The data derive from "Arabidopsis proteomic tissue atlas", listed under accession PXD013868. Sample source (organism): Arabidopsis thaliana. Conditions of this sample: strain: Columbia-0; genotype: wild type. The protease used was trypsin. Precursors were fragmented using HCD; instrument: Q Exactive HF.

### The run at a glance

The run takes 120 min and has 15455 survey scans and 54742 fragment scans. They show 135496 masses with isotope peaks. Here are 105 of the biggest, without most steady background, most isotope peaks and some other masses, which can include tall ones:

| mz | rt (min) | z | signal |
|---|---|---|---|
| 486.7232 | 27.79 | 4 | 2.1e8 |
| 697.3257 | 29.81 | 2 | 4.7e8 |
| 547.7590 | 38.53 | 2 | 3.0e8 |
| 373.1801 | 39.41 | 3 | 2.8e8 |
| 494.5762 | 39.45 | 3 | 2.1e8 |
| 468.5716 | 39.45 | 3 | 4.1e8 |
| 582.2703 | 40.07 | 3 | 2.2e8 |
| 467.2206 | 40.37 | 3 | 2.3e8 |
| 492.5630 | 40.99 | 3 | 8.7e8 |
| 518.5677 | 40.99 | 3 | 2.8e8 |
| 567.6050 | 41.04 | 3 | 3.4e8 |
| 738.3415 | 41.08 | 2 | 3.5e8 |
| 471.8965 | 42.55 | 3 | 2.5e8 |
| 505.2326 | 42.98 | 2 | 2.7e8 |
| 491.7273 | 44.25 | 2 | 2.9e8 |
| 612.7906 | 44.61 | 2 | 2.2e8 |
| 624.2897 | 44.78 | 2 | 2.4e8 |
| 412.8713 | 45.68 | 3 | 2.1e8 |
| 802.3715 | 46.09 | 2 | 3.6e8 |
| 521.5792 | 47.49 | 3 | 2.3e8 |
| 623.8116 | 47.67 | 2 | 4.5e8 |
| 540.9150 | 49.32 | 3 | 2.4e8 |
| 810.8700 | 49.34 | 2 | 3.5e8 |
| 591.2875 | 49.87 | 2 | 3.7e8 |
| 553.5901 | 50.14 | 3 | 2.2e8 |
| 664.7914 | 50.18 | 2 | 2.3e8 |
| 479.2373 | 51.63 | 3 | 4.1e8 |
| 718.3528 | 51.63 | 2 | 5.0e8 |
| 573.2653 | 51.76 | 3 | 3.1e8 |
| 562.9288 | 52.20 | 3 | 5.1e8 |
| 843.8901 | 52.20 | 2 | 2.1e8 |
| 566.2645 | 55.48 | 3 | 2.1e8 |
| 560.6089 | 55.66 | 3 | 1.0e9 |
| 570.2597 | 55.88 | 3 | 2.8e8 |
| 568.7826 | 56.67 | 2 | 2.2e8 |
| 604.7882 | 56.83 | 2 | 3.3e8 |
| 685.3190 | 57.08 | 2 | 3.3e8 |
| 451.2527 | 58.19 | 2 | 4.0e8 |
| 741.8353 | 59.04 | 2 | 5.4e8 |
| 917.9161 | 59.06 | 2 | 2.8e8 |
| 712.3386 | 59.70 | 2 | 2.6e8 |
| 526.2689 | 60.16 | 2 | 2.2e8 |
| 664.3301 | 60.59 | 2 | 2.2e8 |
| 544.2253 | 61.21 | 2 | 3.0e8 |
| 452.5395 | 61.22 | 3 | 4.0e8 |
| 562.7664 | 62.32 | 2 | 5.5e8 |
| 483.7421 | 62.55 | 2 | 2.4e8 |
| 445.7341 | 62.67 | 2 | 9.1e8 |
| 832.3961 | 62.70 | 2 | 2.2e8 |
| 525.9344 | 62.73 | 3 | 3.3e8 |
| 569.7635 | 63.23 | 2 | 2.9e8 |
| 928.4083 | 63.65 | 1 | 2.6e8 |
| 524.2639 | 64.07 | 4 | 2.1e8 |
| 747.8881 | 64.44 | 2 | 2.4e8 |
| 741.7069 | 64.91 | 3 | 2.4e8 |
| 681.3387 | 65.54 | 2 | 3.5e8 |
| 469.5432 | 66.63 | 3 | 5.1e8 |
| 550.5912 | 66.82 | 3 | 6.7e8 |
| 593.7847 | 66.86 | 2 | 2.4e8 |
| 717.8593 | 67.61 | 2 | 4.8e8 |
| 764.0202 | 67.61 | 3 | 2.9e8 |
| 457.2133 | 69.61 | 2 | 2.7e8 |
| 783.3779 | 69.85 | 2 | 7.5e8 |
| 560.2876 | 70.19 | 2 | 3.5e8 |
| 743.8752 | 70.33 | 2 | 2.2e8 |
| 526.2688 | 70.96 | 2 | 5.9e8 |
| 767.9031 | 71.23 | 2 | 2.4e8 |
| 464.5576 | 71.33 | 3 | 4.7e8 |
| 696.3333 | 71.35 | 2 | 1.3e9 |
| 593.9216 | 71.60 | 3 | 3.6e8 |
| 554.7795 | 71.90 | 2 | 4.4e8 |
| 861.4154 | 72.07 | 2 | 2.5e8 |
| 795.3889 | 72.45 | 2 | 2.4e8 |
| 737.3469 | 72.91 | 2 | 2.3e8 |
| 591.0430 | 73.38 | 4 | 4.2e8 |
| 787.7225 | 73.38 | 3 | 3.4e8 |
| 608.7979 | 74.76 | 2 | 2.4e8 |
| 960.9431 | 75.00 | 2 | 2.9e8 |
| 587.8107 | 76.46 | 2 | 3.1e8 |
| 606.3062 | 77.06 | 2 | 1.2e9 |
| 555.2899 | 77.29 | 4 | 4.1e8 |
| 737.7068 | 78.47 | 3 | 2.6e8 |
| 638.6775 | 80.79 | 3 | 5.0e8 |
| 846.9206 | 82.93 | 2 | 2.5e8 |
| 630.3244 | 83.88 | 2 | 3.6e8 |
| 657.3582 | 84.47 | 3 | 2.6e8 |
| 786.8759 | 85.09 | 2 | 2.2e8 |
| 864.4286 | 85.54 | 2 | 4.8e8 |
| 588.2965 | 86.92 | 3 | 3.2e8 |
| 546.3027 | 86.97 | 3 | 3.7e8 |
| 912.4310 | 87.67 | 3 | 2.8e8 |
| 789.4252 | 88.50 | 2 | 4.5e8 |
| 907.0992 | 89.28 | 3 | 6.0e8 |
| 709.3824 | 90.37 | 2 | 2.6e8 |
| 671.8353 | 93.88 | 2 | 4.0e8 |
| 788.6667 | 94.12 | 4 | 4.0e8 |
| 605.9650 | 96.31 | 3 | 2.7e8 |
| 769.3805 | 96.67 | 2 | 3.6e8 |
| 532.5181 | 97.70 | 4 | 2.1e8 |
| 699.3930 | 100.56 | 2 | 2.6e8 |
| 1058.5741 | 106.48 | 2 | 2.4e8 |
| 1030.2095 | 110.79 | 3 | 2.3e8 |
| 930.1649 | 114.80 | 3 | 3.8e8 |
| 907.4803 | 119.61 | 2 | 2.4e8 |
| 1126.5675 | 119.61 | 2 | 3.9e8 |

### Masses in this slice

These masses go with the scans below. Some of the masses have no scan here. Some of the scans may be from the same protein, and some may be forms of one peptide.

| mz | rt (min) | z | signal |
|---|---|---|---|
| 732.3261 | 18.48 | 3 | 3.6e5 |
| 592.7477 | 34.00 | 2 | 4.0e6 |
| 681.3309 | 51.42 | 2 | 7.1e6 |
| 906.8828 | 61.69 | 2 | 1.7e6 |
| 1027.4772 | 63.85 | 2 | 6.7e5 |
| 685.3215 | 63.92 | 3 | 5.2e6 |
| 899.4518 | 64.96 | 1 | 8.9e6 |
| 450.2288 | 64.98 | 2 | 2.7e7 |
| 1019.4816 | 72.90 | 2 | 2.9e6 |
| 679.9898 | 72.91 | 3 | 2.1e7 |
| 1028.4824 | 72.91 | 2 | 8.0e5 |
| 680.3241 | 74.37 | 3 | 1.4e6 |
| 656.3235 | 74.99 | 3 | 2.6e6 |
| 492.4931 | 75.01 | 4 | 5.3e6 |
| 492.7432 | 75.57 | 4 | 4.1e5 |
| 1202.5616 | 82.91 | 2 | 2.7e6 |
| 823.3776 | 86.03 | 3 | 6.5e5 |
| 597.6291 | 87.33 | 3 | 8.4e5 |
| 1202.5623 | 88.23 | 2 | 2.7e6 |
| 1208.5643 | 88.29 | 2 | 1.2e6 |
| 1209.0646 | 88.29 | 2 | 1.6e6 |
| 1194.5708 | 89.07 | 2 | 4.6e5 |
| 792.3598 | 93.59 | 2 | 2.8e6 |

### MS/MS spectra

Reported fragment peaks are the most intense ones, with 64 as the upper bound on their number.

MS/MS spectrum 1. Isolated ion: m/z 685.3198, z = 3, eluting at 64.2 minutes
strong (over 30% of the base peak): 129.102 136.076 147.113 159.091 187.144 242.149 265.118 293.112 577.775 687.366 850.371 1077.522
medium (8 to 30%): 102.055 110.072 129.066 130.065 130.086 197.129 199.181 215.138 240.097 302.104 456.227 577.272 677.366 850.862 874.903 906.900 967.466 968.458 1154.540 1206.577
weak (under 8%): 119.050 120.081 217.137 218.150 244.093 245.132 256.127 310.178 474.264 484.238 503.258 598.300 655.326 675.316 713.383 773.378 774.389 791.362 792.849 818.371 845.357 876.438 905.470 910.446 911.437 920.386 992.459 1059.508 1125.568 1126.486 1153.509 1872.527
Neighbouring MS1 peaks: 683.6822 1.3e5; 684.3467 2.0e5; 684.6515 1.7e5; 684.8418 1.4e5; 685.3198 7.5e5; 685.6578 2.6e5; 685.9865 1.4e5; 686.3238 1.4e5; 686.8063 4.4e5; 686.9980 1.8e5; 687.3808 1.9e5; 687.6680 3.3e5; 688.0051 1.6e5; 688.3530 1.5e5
Labelled peaks: 147.113 = y1 +K | 474.264 = y4 +NNV | 792.849 = y13^2 | 850.371 = y14^2 +D | 906.900 = y15^2 +L | 129.066 = b2 +GA | 242.149 = b3 +L | 129.102 = y1-H2O | 130.086 = y1-NH3 | 874.903 = y15-CH4SO^2 | 102.055 = E immonium | 120.081 = F immonium
Sequence: GALLDTEFAM[Oxidation]RDEDNNVK
Estimated probability: 90%
Not ruled out: none close
Source protein: Peptidyl-prolyl cis-trans isomerase CYP40 (CYP40, Q9C566)

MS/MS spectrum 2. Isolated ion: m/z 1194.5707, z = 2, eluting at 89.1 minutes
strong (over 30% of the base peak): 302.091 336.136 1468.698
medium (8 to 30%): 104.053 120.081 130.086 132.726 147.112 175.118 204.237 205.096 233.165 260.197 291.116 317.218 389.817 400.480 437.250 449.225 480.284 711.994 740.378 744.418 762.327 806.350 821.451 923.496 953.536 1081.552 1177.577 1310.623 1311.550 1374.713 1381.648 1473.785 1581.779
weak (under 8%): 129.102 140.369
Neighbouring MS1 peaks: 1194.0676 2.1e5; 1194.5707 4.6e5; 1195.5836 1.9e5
Labelled peaks: 147.112 = y1 +K | 260.197 = y2 +L | 317.218 = y3 +G | 480.284 = y4 +Y | 923.496 = y9 | 1081.552 = y11 +GT | 1310.623 = y13 +ND | 1381.648 = y14 +A | 1468.698 = y15 +S | 1581.779 = y16 +I | 205.096 = b2 +GF | 336.136 = b3 +M | 449.225 = b4 +I | 806.350 = b8 | 129.102 = y1-H2O | 130.086 = y1-NH3 | 104.053 = M immonium | 120.081 = F immonium
Sequence: GFMIQGGDISANDGTGGESIYGLK isolated at M+1
Estimated probability: 99%
Not ruled out: none close
Source protein: Peptidyl-prolyl cis-trans isomerase CYP40 (CYP40, Q9C566)

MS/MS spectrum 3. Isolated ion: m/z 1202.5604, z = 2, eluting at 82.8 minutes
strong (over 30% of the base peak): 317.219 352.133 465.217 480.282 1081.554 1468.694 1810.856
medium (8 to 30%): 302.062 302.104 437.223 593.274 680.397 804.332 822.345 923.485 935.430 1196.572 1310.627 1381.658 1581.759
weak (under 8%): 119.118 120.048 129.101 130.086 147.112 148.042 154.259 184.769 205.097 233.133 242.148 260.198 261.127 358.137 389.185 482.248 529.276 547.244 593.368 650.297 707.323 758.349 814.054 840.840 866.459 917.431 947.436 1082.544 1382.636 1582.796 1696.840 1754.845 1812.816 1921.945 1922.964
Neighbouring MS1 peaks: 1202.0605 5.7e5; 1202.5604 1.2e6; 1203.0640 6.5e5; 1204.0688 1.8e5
Labelled peaks: 147.112 = y1 +K | 260.198 = y2 +L | 317.219 = y3 +G | 480.282 = y4 +Y | 593.368 = y5 +I | 680.397 = y6 +S | 866.459 = y8 +GE | 923.485 = y9 +G | 1081.554 = y11 +GT | 1196.572 = y12 +D | 1310.627 = y13 +N | 1381.658 = y14 +A | 1468.694 = y15 +S | 1581.759 = y16 +I | 1810.856 = y19 +GGD | 205.097 = b2 +GF | 352.133 = b3 +M[Oxidation] | 465.217 = b4 +I | 593.274 = b5 +Q | 650.297 = b6 +G | 707.323 = b7 +G | 822.345 = b8 +D | 935.430 = b9 +I | 129.101 = y1-H2O | 130.086 = y1-NH3 | 529.276 = b5-CH4SO | 758.349 = b8-CH4SO | 804.332 = b8-H2O | 437.223 = a4 | 233.133 = int. M[Oxidation]I-CO | 242.148 = int. IQ | 261.127 = int. M[Oxidation]I | 358.137 = int. QGGD | 389.185 = int. M[Oxidation]IQ
Sequence: GFM[Oxidation]IQGGDISANDGTGGESIYGLK isolated at M+1
Estimated probability: 99%
Not ruled out: none close
Source protein: Peptidyl-prolyl cis-trans isomerase CYP40 (CYP40, Q9C566)

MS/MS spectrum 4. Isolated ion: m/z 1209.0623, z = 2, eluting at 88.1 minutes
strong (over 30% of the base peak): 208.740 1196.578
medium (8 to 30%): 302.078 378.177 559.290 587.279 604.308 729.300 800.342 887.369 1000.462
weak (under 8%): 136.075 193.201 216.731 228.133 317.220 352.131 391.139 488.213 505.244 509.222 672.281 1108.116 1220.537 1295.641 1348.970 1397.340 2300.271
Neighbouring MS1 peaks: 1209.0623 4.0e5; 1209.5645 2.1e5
Labelled peaks: 378.177 = y3 +C[Carbamidomethyl]AK | 509.222 = y4 +M | 672.281 = y5 +Y | 729.300 = y6 +G | 800.342 = y7 +A | 887.369 = y8 +S | 1000.462 = y9 +L | 1196.578 = y11 +PV | 1295.641 = y12 +V | 228.133 = b3 +AGV | 505.244 = b5 +YN | 604.308 = b6 +V | 1220.537 = b12 | 488.213 = b5-NH3 | 587.279 = b6-NH3 | 352.131 = int. GYM | 136.075 = Y immonium
Sequence: AGVYNVDGDETVPVLSAGYMC[Carbamidomethyl]AK isolated at M+1
Estimated probability: 99%
Not ruled out: none close
Source protein: Phospholipid:diacylglycerol acyltransferase 1 (PDAT1, Q9FNA9)

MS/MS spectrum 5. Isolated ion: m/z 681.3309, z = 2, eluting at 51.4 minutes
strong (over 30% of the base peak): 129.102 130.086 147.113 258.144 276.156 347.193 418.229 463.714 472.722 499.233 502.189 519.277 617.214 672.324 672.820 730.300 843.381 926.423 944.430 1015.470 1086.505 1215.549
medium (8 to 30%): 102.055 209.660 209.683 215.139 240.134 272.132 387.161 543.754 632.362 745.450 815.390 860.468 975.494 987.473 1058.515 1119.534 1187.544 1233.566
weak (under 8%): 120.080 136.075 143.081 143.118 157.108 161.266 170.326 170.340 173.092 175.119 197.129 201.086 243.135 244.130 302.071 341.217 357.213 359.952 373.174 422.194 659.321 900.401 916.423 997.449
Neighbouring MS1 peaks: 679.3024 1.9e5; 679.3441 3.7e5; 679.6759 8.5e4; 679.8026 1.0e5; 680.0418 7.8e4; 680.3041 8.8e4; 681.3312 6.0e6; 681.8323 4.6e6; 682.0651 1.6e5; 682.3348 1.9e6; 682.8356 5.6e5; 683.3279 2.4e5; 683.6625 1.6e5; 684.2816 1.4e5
Labelled peaks: 147.113 = y1 +K | 276.156 = y2 +E | 347.193 = y3 +A | 418.229 = y4 +A | 519.277 = y5 +T | 632.362 = y6 +L | 745.450 = y7 +I | 860.468 = y8 +D | 975.494 = y9 +D | 272.132 = b2 +RD | 387.161 = b3 +D | 502.189 = b4 +D | 617.214 = b5 +D | 730.300 = b6 +I | 843.381 = b7 +L | 422.194 = b7^2 | 944.430 = b8 +T | 472.722 = b8^2 | 1015.470 = b9 +A | 1086.505 = b10 +A | 543.754 = b10^2 | 1215.549 = b11 +E | 129.102 = y1-H2O | 130.086 = y1-NH3 | 258.144 = y2-H2O | 1187.544 = y11-H2O | 926.423 = b8-H2O | 463.714 = b8-H2O^2 | 997.449 = b9-H2O | 499.233 = b9-H2O^2 | 815.390 = a7 | 987.473 = a9 | 1058.515 = a10 | 672.324 = prec-H2O^2 | 672.820 = prec-NH3^2 | 143.081 = int. AA | 173.092 = int. TA | 197.129 = int. LT-H2O | 201.086 = int. AE | 215.139 = int. LT | 244.130 = int. TAA | 357.213 = int. LTAA | 373.174 = int. TAAE | 102.055 = E immonium
Sequence: RDDDDILTAAEK
Estimated probability: 99%
Not ruled out: none close
Source protein: HVA22-like protein c (HVA22C, Q9S784)

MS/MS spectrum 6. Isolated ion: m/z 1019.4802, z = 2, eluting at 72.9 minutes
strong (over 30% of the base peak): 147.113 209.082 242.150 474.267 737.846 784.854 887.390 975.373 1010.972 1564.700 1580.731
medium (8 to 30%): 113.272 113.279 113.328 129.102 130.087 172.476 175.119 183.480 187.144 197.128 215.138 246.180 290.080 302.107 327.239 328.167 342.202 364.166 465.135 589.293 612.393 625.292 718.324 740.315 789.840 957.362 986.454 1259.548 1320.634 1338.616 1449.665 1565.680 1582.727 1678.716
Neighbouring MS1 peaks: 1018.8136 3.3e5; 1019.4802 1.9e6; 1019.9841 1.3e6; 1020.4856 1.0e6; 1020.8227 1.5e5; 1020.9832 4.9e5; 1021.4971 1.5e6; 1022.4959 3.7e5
Against scan 1, this peptide measures about 15.99 Da lighter. The peaks in common include that scan's b3, y1 and y4. Moved by the same mass, divided by the ion's charge: that scan's y13^2 to 784.854.
Labelled peaks: 147.113 = y1 +K | 246.180 = y2 +V | 474.267 = y4 +NN | 589.293 = y5 +D | 718.324 = y6 +E | 1338.616 = y11 | 784.854 = y13^2 +TE | 242.150 = b3 +GAL | 1320.634 = b12 | 1449.665 = b13 +E | 1564.700 = b14 +D | 1678.716 = b15 +N | 129.102 = y1-H2O | 130.087 = y1-NH3 | 1010.972 = prec-NH3^2 | 342.202 = int. LLD
Sequence: GALLDTEFAMRDEDNNVK
Estimated probability: 99%
Not ruled out: none close
Source protein: Peptidyl-prolyl cis-trans isomerase CYP40 (CYP40, Q9C566)

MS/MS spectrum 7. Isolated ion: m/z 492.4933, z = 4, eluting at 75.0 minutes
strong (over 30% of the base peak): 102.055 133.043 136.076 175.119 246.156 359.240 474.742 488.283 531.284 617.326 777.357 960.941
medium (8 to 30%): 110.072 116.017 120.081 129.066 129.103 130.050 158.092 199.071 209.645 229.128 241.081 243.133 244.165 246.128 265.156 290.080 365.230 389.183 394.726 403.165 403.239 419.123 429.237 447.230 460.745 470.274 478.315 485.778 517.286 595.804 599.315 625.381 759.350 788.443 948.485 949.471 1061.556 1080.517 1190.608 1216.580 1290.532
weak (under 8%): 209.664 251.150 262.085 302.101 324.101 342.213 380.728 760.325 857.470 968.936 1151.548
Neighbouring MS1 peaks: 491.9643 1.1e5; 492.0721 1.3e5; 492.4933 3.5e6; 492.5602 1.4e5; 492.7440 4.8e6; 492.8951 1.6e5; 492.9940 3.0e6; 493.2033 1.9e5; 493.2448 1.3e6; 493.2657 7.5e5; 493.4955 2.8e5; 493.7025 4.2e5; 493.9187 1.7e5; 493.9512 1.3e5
Labelled peaks: 175.119 = y1 +R | 246.156 = y2 +A | 359.240 = y3 +L | 488.283 = y4 +E | 617.326 = y5 +E | 777.357 = y6 +C[Carbamidomethyl] | 389.183 = y6^2 | 365.230 = b3 +KVH | 478.315 = b4 +L | 625.381 = b5 +F | 788.443 = b6 +Y | 394.726 = b6^2 | 948.485 = b7 +C[Carbamidomethyl] | 474.742 = b7^2 | 1061.556 = b8 +L | 531.284 = b8^2 | 1190.608 = b9 +E | 595.804 = b9^2 | 158.092 = y1-NH3 | 229.128 = y2-NH3 | 342.213 = y3-NH3 | 470.274 = y4-H2O | 599.315 = y5-H2O | 759.350 = y6-H2O | 760.325 = y6-NH3 | 243.133 = int. LE | 251.150 = int. HL | 262.085 = int. EC[Carbamidomethyl]-CO | 290.080 = int. EC[Carbamidomethyl] | 324.101 = int. YC[Carbamidomethyl] | 403.165 = int. C[Carbamidomethyl]LE | 419.123 = int. EC[Carbamidomethyl]E | 102.055 = E immonium | 110.072 = H immonium | 120.081 = F immonium | 133.043 = C(cam) immonium | 136.076 = Y immonium
Sequence: KVHLFYC[Carbamidomethyl]LEC[Carbamidomethyl]EELAR
Estimated probability: 99%
Not ruled out: none close
Source protein: Ribose-phosphate pyrophosphokinase 4 (PRS4, Q680A5)

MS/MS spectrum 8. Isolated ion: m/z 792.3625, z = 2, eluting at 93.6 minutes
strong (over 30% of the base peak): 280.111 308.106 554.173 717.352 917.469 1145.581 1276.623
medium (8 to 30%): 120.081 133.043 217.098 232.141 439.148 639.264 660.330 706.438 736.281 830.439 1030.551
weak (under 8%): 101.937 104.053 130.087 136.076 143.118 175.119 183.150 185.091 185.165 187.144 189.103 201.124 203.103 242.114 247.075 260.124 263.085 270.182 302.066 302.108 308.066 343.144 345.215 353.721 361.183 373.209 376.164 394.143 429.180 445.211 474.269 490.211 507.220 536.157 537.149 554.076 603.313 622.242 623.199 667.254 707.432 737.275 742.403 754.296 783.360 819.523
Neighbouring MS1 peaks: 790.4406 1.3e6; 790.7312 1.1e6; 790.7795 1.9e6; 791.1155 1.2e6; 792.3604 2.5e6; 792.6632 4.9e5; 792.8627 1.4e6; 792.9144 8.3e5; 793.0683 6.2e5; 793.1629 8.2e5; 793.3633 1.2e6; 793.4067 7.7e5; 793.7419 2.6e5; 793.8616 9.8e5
Labelled peaks: 175.119 = y1 +R | 232.141 = y2 +G | 361.183 = y3 +E | 474.269 = y4 +L | 603.313 = y5 +E | 660.330 = y6 +G | 717.352 = y7 +G | 830.439 = y8 +I | 917.469 = y9 +S | 1030.551 = y10 +I | 1145.581 = y11 +D | 1276.623 = y12 +M | 308.106 = b2 +C[Carbamidomethyl]F | 439.148 = b3 +M | 554.173 = b4 +D | 667.254 = b5 +I | 754.296 = b6 +S | 736.281 = b6-H2O | 133.043 = a1 | 280.111 = a2 | 639.264 = a5 | 783.360 = prec-H2O^2 | 201.124 = int. IS | 247.075 = int. MD | 394.143 = int. FMD | 104.053 = M immonium | 120.081 = F immonium
Sequence: C[Carbamidomethyl]FMDISIGGELEGR
Estimated probability: 99%
Not ruled out: none close
Source protein: Peptidyl-prolyl cis-trans isomerase CYP40 (CYP40, Q9C566)

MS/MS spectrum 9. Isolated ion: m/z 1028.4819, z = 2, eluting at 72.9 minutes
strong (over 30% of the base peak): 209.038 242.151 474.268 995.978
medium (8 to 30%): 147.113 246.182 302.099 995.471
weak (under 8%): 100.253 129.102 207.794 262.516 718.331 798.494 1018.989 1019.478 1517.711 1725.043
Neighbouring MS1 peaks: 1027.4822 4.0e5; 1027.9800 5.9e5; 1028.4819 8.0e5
Labelled peaks: 147.113 = y1 +K | 246.182 = y2 +V | 474.268 = y4 +NN | 242.151 = b3 +GAL | 129.102 = y1-H2O
Sequence: GALLDTEFAM[Oxidation]RDEDNNVK isolated at M+2
Estimated probability: 90%
Not ruled out: none close
Source protein: Peptidyl-prolyl cis-trans isomerase CYP40 (CYP40, Q9C566)

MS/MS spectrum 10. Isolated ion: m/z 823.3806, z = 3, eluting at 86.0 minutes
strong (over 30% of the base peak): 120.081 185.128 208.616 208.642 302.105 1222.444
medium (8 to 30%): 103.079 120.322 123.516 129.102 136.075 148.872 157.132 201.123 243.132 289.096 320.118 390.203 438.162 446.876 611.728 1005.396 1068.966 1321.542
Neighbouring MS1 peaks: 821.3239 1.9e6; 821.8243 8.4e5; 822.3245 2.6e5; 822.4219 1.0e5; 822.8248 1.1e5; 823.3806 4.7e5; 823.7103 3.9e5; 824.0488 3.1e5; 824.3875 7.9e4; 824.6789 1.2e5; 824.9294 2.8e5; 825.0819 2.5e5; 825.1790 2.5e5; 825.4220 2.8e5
Labelled peaks: 1005.396 = y8 | 1222.444 = y10 +GC[Carbamidomethyl] | 611.728 = y10^2 | 1068.966 = y18^2 | 185.128 = b2 +LA | 129.102 = y1-H2O | 157.132 = a2 | 120.081 = F immonium | 136.075 = Y immonium
Sequence: LAFPNNTYLLVGC[Carbamidomethyl]C[Carbamidomethyl]N[Deamidated]DETTHK
Estimated probability: 55%
Not ruled out: none close
Source protein: Choline-phosphate cytidylyltransferase 1 (CCT1, Q9ZV56), if the peptide is right

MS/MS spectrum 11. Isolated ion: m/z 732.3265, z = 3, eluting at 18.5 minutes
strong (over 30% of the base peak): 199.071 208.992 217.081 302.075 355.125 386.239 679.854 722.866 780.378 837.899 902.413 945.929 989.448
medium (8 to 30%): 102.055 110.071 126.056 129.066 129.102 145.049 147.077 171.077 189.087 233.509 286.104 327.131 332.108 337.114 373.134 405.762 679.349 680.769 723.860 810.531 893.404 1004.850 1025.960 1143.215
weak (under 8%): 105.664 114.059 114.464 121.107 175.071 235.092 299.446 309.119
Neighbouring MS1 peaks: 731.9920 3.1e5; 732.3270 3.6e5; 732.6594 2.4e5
Labelled peaks: 386.239 = y4 | 405.762 = y8^2 | 679.349 = y13^2 | 722.866 = y14^2 +S | 780.378 = y15^2 +D | 837.899 = y16^2 +D | 902.413 = y17^2 +E | 945.929 = y18^2 +S | 989.448 = y19^2 +S | 217.081 = b2 +ES | 129.102 = y1-H2O | 893.404 = y17-H2O^2 | 199.071 = b2-H2O | 286.104 = b3-H2O | 373.134 = b4-H2O | 102.055 = a1 | 189.087 = a2 | 147.077 = int. SS-CO | 175.071 = int. SS | 332.108 = int. SED | 679.854 = y13^2 13C
Sequence: ESSSEDDSSSEDEPAKKPAAK isolated at M+1
Estimated probability: 90%
Not ruled out: none close
Source protein: Nucleolin 1 (NUCL1, Q9FVQ1)

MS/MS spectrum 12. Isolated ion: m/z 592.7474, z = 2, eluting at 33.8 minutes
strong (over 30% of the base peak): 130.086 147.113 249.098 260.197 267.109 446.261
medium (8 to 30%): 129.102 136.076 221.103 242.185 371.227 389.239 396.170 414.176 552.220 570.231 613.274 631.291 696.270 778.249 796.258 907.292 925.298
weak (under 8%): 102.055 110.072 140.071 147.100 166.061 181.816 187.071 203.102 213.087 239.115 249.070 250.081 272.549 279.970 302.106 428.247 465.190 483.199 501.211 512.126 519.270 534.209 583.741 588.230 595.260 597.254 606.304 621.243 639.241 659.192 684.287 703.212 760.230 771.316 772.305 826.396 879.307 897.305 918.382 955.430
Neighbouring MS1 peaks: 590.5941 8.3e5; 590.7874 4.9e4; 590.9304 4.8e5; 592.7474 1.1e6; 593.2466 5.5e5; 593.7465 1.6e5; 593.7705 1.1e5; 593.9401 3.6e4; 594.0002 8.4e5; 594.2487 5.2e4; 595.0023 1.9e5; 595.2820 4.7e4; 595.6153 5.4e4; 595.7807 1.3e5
Labelled peaks: 147.113 = y1 +K | 260.197 = y2 +I | 389.239 = y3 +E | 446.261 = y4 +G | 597.254 = y5 +C[Trioxidation] | 684.287 = y6 +S | 771.316 = y7 +S | 918.382 = y8 +F | 267.109 = b2 +EH | 414.176 = b3 +F | 501.211 = b4 +S | 796.258 = b7 +SC[Trioxidation]G | 925.298 = b8 +E | 129.102 = y1-H2O | 130.086 = y1-NH3 | 242.185 = y2-H2O | 371.227 = y3-H2O | 428.247 = y4-H2O | 249.098 = b2-H2O | 396.170 = b3-H2O | 483.199 = b4-H2O | 570.231 = b5-H2O | 778.249 = b7-H2O | 907.292 = b8-H2O | 102.055 = a1 | 239.115 = a2 | 897.305 = a8 | 583.741 = prec-H2O^2 | 187.071 = int. GE | 110.072 = H immonium
Sequence: EHFSSC[Trioxidation]GEIK
Estimated probability: 90%
Not ruled out: none close
Source protein: Nucleolin 1 (NUCL1, Q9FVQ1)

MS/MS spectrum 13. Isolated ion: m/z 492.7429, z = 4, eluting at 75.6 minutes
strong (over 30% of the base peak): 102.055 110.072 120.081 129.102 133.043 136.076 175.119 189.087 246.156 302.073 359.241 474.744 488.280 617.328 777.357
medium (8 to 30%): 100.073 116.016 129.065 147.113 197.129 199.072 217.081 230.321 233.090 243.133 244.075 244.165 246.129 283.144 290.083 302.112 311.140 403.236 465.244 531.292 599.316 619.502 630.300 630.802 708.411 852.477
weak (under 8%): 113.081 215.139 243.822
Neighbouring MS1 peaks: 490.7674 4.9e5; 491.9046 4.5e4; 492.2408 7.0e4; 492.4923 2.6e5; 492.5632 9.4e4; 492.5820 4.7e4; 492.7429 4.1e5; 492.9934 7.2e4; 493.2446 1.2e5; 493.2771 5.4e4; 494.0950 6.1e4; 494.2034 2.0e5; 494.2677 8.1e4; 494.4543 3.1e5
Labelled peaks: 175.119 = y1 +R | 246.156 = y2 +A | 359.241 = y3 +L | 488.280 = y4 +E | 617.328 = y5 +E | 777.357 = y6 +C[Carbamidomethyl] | 474.744 = b7^2 | 531.292 = b8^2 +L | 599.316 = y5-H2O | 215.139 = int. LE-CO | 243.133 = int. LE | 283.144 = int. FY-CO | 290.083 = int. EC[Carbamidomethyl] | 311.140 = int. FY | 102.055 = E immonium | 110.072 = H immonium | 120.081 = F immonium | 133.043 = C(cam) immonium | 136.076 = Y immonium
Sequence: KVHLFYC[Carbamidomethyl]LEC[Carbamidomethyl]EELAR isolated at M+1
Estimated probability: 99%
Not ruled out: none close
Source protein: Ribose-phosphate pyrophosphokinase 4 (PRS4, Q680A5)

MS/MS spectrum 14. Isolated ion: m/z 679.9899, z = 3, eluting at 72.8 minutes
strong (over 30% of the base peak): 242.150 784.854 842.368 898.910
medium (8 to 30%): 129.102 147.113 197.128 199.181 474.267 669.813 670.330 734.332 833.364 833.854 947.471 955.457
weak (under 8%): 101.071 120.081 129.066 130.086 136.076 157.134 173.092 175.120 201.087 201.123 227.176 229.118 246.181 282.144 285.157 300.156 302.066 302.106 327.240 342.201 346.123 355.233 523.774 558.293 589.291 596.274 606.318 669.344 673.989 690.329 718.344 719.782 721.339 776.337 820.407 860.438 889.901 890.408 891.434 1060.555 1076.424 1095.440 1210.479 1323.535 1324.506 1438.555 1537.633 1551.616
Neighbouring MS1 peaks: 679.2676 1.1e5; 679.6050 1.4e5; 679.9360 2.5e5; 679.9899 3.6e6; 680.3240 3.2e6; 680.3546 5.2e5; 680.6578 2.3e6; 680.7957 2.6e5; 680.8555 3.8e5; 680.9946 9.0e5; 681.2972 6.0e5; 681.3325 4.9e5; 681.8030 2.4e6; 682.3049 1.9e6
The same neutral mass as scan 6, in a different charge state and at about the same time. Shared peaks include scan 6's b3, y1, y2, y4, y5 and y13^2.
Labelled peaks: 147.113 = y1 +K | 246.181 = y2 +V | 474.267 = y4 +NN | 589.291 = y5 +D | 718.344 = y6 +E | 833.364 = y7 +D | 596.274 = y10^2 +AMR | 669.813 = y11^2 +F | 734.332 = y12^2 +E | 784.854 = y13^2 +T | 842.368 = y14^2 +D | 898.910 = y15^2 +L | 955.457 = y16^2 +L | 129.066 = b2 +GA | 242.150 = b3 +L | 355.233 = b4 +L | 129.102 = y1-H2O | 130.086 = y1-NH3 | 776.337 = y13-NH3^2 | 833.854 = y14-NH3^2 | 889.901 = y15-H2O^2 | 101.071 = a2 | 327.240 = a4 | 673.989 = prec-H2O^3 | 199.181 = int. LL-CO | 201.123 = int. LD-CO | 227.176 = int. LL | 229.118 = int. LD | 342.201 = int. LLD | 346.123 = int. DTE | 120.081 = F immonium | 890.408 = y15-H2O^2 13C
Sequence: GALLDTEFAMRDEDNNVK
Estimated probability: 99%
Not ruled out: none close
Source protein: Peptidyl-prolyl cis-trans isomerase CYP40 (CYP40, Q9C566)

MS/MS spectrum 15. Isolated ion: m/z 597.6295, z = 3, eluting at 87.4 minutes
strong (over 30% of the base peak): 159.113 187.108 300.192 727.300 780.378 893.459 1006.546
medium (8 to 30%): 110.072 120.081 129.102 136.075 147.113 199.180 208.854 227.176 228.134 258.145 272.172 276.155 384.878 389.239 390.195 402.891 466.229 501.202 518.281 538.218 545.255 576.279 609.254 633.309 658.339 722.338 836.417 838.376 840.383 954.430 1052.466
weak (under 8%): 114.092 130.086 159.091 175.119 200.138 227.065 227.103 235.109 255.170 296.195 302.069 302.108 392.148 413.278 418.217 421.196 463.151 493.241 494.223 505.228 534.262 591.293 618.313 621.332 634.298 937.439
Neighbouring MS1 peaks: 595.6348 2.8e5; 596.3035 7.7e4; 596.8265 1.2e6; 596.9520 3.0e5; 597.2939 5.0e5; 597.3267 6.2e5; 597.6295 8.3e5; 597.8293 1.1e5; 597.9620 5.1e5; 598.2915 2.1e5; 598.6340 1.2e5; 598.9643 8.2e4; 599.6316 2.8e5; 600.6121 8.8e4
Labelled peaks: 147.113 = y1 +K | 276.155 = y2 +E | 390.195 = y3 +N | 576.279 = y4 +W | 838.376 = y6 +DF | 937.439 = y7 +V | 1052.466 = y8 +D | 534.262 = b10^2 | 129.102 = y1-H2O | 130.086 = y1-NH3 | 258.145 = y2-H2O | 227.065 = b2-NH3 | 493.241 = b5-H2O | 494.223 = b5-NH3 | 621.332 = b6-H2O | 836.417 = b8-NH3 | 418.217 = b8-H2O^2 | 591.293 = prec-H2O^3 | 120.081 = F immonium | 159.091 = W immonium
Sequence: QDGPLKVDVDFWNEK isolated at M+1
Estimated probability: 99%
Not ruled out: none close
Source protein: Haloacid dehalogenase-like hydrolase (HAD) superfamily protein (At3g10970, F4J511)

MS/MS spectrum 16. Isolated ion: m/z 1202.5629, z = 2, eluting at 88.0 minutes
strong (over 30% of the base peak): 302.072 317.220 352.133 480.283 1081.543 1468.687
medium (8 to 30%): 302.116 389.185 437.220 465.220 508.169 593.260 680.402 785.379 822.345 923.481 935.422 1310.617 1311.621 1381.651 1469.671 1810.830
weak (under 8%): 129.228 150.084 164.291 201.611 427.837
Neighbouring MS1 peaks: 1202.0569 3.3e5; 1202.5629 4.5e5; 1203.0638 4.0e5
Labelled peaks: 317.220 = y3 +GLK | 480.283 = y4 +Y | 680.402 = y6 +SI | 923.481 = y9 +GGE | 1081.543 = y11 +GT | 1310.617 = y13 +ND | 1381.651 = y14 +A | 1468.687 = y15 +S | 1810.830 = y19 | 352.133 = b3 +GFM[Oxidation] | 465.220 = b4 +I | 822.345 = b8 | 935.422 = b9 +I | 437.220 = a4 | 389.185 = int. M[Oxidation]IQ | 1311.621 = y13 13C
Sequence: GFM[Oxidation]IQGGDISANDGTGGESIYGLK isolated at M+1
Estimated probability: 99%
Not ruled out: none close
Source protein: Peptidyl-prolyl cis-trans isomerase CYP40 (CYP40, Q9C566)

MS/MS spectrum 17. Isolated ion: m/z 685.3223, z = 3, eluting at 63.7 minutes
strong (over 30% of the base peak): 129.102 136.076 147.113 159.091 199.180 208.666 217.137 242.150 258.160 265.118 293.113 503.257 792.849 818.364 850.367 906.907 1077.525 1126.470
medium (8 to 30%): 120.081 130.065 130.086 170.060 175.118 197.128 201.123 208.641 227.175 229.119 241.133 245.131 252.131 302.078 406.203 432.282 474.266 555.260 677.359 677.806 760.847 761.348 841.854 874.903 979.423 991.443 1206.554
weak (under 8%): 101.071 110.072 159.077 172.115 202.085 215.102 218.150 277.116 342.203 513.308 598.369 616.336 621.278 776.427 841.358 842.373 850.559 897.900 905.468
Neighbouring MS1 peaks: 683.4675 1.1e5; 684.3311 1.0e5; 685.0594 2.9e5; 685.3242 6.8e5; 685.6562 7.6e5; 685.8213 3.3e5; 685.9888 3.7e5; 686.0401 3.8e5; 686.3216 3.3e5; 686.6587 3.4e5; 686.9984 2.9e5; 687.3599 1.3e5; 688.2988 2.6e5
Same precursor as scan 1. Shared peaks include scan 1's b3, y1, y4, y13^2, y14^2 and y15^2.
Labelled peaks: 147.113 = y1 +K | 474.266 = y4 +NNV | 677.806 = y11^2 | 792.849 = y13^2 +TE | 850.367 = y14^2 +D | 906.907 = y15^2 +L | 242.150 = b3 +GAL | 129.102 = y1-H2O | 130.086 = y1-NH3 | 818.364 = y14-CH4SO^2 | 841.358 = y14-H2O^2 | 841.854 = y14-NH3^2 | 874.903 = y15-CH4SO^2 | 897.900 = y15-H2O^2 | 101.071 = a2 | 342.203 = int. LLD | 120.081 = F immonium
Sequence: GALLDTEFAM[Oxidation]RDEDNNVK
Estimated probability: 90%
Not ruled out: none close
Source protein: Peptidyl-prolyl cis-trans isomerase CYP40 (CYP40, Q9C566)

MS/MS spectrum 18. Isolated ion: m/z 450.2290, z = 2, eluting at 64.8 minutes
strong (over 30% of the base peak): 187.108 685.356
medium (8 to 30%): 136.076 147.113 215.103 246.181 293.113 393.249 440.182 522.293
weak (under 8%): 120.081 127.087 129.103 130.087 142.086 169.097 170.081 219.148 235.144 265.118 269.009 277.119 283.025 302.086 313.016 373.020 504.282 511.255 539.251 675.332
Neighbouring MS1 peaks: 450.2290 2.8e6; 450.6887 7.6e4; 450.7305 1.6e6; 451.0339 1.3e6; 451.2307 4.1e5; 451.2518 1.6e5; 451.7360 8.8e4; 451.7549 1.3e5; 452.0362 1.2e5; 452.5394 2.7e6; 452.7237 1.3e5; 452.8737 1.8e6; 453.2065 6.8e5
Labelled peaks: 147.113 = y1 +K | 246.181 = y2 +V | 393.249 = y3 +F | 522.293 = y4 +E | 685.356 = y5 +Y | 215.103 = b2 +DV | 129.103 = y1-H2O | 130.087 = y1-NH3 | 504.282 = y4-H2O | 187.108 = a2 | 265.118 = int. YE-CO | 277.119 = int. EF | 293.113 = int. YE | 440.182 = int. YEF | 539.251 = int. VYEF | 120.081 = F immonium | 136.076 = Y immonium
Sequence: DVYEFVK
Estimated probability: 99%
Not ruled out: none close
Source protein: Choline-phosphate cytidylyltransferase 1 (CCT1, Q9ZV56) (or a close relative)

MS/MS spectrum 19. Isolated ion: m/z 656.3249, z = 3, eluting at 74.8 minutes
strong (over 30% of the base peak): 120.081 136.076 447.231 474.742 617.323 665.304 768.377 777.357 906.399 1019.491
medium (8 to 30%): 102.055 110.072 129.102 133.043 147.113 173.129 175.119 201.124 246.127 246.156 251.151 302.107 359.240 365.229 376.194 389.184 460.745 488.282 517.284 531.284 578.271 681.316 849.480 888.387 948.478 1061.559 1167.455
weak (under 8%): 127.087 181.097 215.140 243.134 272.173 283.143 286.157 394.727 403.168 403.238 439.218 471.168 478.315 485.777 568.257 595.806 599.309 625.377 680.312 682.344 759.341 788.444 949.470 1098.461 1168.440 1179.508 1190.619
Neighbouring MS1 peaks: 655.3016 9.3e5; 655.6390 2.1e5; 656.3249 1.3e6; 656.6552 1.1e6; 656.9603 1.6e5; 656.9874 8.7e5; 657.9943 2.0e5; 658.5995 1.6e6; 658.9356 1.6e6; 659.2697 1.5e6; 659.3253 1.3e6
Same neutral mass as scan 7, at another charge and at about the same time. The peaks in common include that scan's b9^2, y1, y2, y3, y4, y5, y6 and y6^2.
Labelled peaks: 175.119 = y1 +R | 246.156 = y2 +A | 359.240 = y3 +L | 488.282 = y4 +E | 617.323 = y5 +E | 777.357 = y6 +C[Carbamidomethyl] | 389.184 = y6^2 | 906.399 = y7 +E | 1019.491 = y8 +L | 1179.508 = y9 +C[Carbamidomethyl] | 365.229 = b3 +KVH | 478.315 = b4 +L | 625.377 = b5 +F | 788.444 = b6 +Y | 394.727 = b6^2 | 948.478 = b7 +C[Carbamidomethyl] | 474.742 = b7^2 | 1061.559 = b8 +L | 531.284 = b8^2 | 595.806 = b9^2 +E | 599.309 = y5-H2O | 759.341 = y6-H2O | 888.387 = y7-H2O | 215.140 = int. LE-CO | 243.134 = int. LE | 251.151 = int. HL | 403.168 = int. C[Carbamidomethyl]LE | 471.168 = int. FYC[Carbamidomethyl] | 102.055 = E immonium | 110.072 = H immonium | 120.081 = F immonium | 133.043 = C(cam) immonium | 136.076 = Y immonium
Sequence: KVHLFYC[Carbamidomethyl]LEC[Carbamidomethyl]EELAR
Estimated probability: 99%
Not ruled out: none close
Source protein: Ribose-phosphate pyrophosphokinase 4 (PRS4, Q680A5)

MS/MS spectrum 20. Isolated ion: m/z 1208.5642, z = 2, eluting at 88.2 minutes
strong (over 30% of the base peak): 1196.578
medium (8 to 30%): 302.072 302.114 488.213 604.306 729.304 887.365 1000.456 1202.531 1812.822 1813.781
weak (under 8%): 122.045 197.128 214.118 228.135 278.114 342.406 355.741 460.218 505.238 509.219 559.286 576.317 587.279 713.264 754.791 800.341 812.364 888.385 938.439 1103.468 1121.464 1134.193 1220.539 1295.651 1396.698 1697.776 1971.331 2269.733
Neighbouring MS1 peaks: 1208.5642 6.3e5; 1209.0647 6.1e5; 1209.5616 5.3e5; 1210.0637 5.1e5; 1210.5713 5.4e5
Labelled peaks: 509.219 = y4 | 729.304 = y6 +GY | 800.341 = y7 +A | 887.365 = y8 +S | 1000.456 = y9 +L | 1196.578 = y11 +PV | 1295.651 = y12 +V | 1396.698 = y13 +T | 1697.776 = y16 +GDE | 1812.822 = y17 +D | 228.135 = b3 +AGV | 505.238 = b5 +YN | 604.306 = b6 +V | 1121.464 = b11 | 1220.539 = b12 +V | 812.364 = y15-NH3^2 | 488.213 = b5-NH3 | 587.279 = b6-NH3 | 1103.468 = b11-H2O | 1202.531 = b12-H2O | 576.317 = a6 | 197.128 = int. VP | 214.118 = int. NV | 278.114 = int. YN
Sequence: AGVYNVDGDETVPVLSAGYMC[Carbamidomethyl]AK
Estimated probability: 99%
Not ruled out: none close
Source protein: Phospholipid:diacylglycerol acyltransferase 1 (PDAT1, Q9FNA9)

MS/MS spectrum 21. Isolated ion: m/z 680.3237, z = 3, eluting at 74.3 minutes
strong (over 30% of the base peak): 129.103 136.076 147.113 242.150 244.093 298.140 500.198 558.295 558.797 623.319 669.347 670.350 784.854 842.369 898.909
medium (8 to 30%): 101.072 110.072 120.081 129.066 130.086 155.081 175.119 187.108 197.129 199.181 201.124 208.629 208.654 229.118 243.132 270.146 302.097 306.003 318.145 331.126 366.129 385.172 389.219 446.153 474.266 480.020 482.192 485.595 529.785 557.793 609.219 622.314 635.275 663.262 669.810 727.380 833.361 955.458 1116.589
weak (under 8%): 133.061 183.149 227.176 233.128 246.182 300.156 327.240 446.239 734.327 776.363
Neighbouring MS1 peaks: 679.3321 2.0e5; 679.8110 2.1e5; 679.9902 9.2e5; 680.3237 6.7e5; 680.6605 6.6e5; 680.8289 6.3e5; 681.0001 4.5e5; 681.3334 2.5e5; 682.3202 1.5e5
Labelled peaks: 147.113 = y1 +K | 246.182 = y2 +V | 474.266 = y4 +NN | 833.361 = y7 +DED | 669.810 = y11^2 | 734.327 = y12^2 +E | 784.854 = y13^2 +T | 842.369 = y14^2 +D | 898.909 = y15^2 +L | 955.458 = y16^2 +L | 129.066 = b2 +GA | 242.150 = b3 +L | 129.103 = y1-H2O | 130.086 = y1-NH3 | 101.072 = a2 | 120.081 = F immonium
Sequence: GALLDTEFAMRDEDNNVK isolated at M+1
Estimated probability: 99%
Not ruled out: none close
Source protein: Peptidyl-prolyl cis-trans isomerase CYP40 (CYP40, Q9C566)

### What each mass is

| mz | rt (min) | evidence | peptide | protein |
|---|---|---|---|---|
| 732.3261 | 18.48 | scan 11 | ESSSEDDSSSEDEPAKKPAAK isolated at M+1 | NUCL1 |
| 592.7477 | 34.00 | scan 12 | EHFSSC[Trioxidation]GEIK | NUCL1 |
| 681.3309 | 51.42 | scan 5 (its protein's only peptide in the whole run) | RDDDDILTAAEK | HVA22C (rests on one peptide) |
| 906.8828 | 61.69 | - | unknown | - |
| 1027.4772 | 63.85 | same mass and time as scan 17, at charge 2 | GALLDTEFAM[Oxidation]RDEDNNVK | CYP40 |
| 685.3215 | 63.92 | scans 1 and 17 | GALLDTEFAM[Oxidation]RDEDNNVK | CYP40 |
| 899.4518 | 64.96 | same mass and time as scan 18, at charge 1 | DVYEFVK | CCT1 (or a close relative) |
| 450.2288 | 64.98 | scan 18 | DVYEFVK | CCT1 (or a close relative) |
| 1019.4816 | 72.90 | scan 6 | GALLDTEFAMRDEDNNVK | CYP40 |
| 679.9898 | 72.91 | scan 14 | GALLDTEFAMRDEDNNVK | CYP40 |
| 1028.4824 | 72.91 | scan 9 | GALLDTEFAM[Oxidation]RDEDNNVK isolated at M+2 | CYP40 |
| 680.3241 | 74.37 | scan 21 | GALLDTEFAMRDEDNNVK isolated at M+1 | CYP40 |
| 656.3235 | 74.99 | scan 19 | KVHLFYC[Carbamidomethyl]LEC[Carbamidomethyl]EELAR | PRS4 |
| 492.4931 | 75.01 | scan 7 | KVHLFYC[Carbamidomethyl]LEC[Carbamidomethyl]EELAR | PRS4 |
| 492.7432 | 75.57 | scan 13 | KVHLFYC[Carbamidomethyl]LEC[Carbamidomethyl]EELAR isolated at M+1 | PRS4 |
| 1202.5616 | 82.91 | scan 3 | GFM[Oxidation]IQGGDISANDGTGGESIYGLK isolated at M+1 | CYP40 |
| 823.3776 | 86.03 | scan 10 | LAFPNNTYLLVGC[Carbamidomethyl]C[Carbamidomethyl]N[Deamidated]DETTHK (uncertain) | CCT1, if the peptide is right |
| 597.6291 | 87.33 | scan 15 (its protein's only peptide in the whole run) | QDGPLKVDVDFWNEK isolated at M+1 | Haloacid dehalogenase-like hydrolase (HAD) superfamily protein (F4J511) (rests on one peptide) |
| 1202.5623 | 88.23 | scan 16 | GFM[Oxidation]IQGGDISANDGTGGESIYGLK isolated at M+1 | CYP40 |
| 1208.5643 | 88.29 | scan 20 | AGVYNVDGDETVPVLSAGYMC[Carbamidomethyl]AK | PDAT1 |
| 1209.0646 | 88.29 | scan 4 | AGVYNVDGDETVPVLSAGYMC[Carbamidomethyl]AK isolated at M+1 | PDAT1 |
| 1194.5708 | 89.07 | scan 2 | GFMIQGGDISANDGTGGESIYGLK isolated at M+1 | CYP40 |
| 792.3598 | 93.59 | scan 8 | C[Carbamidomethyl]FMDISIGGELEGR | CYP40 |

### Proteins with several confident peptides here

- Scans 1, 2, 3, 6, 8, 9, 14, 16, 17 and 21: 3 peptides of Peptidyl-prolyl cis-trans isomerase CYP40 (CYP40, Q9C566). These scans cover residues 6-19, 67-90 and 282-299 of its 361 residues.
- Scans 11 and 12: 2 peptides of Nucleolin 1 (NUCL1, Q9FVQ1). These scans cover residues 155-175 and 423-432 of its 557 residues.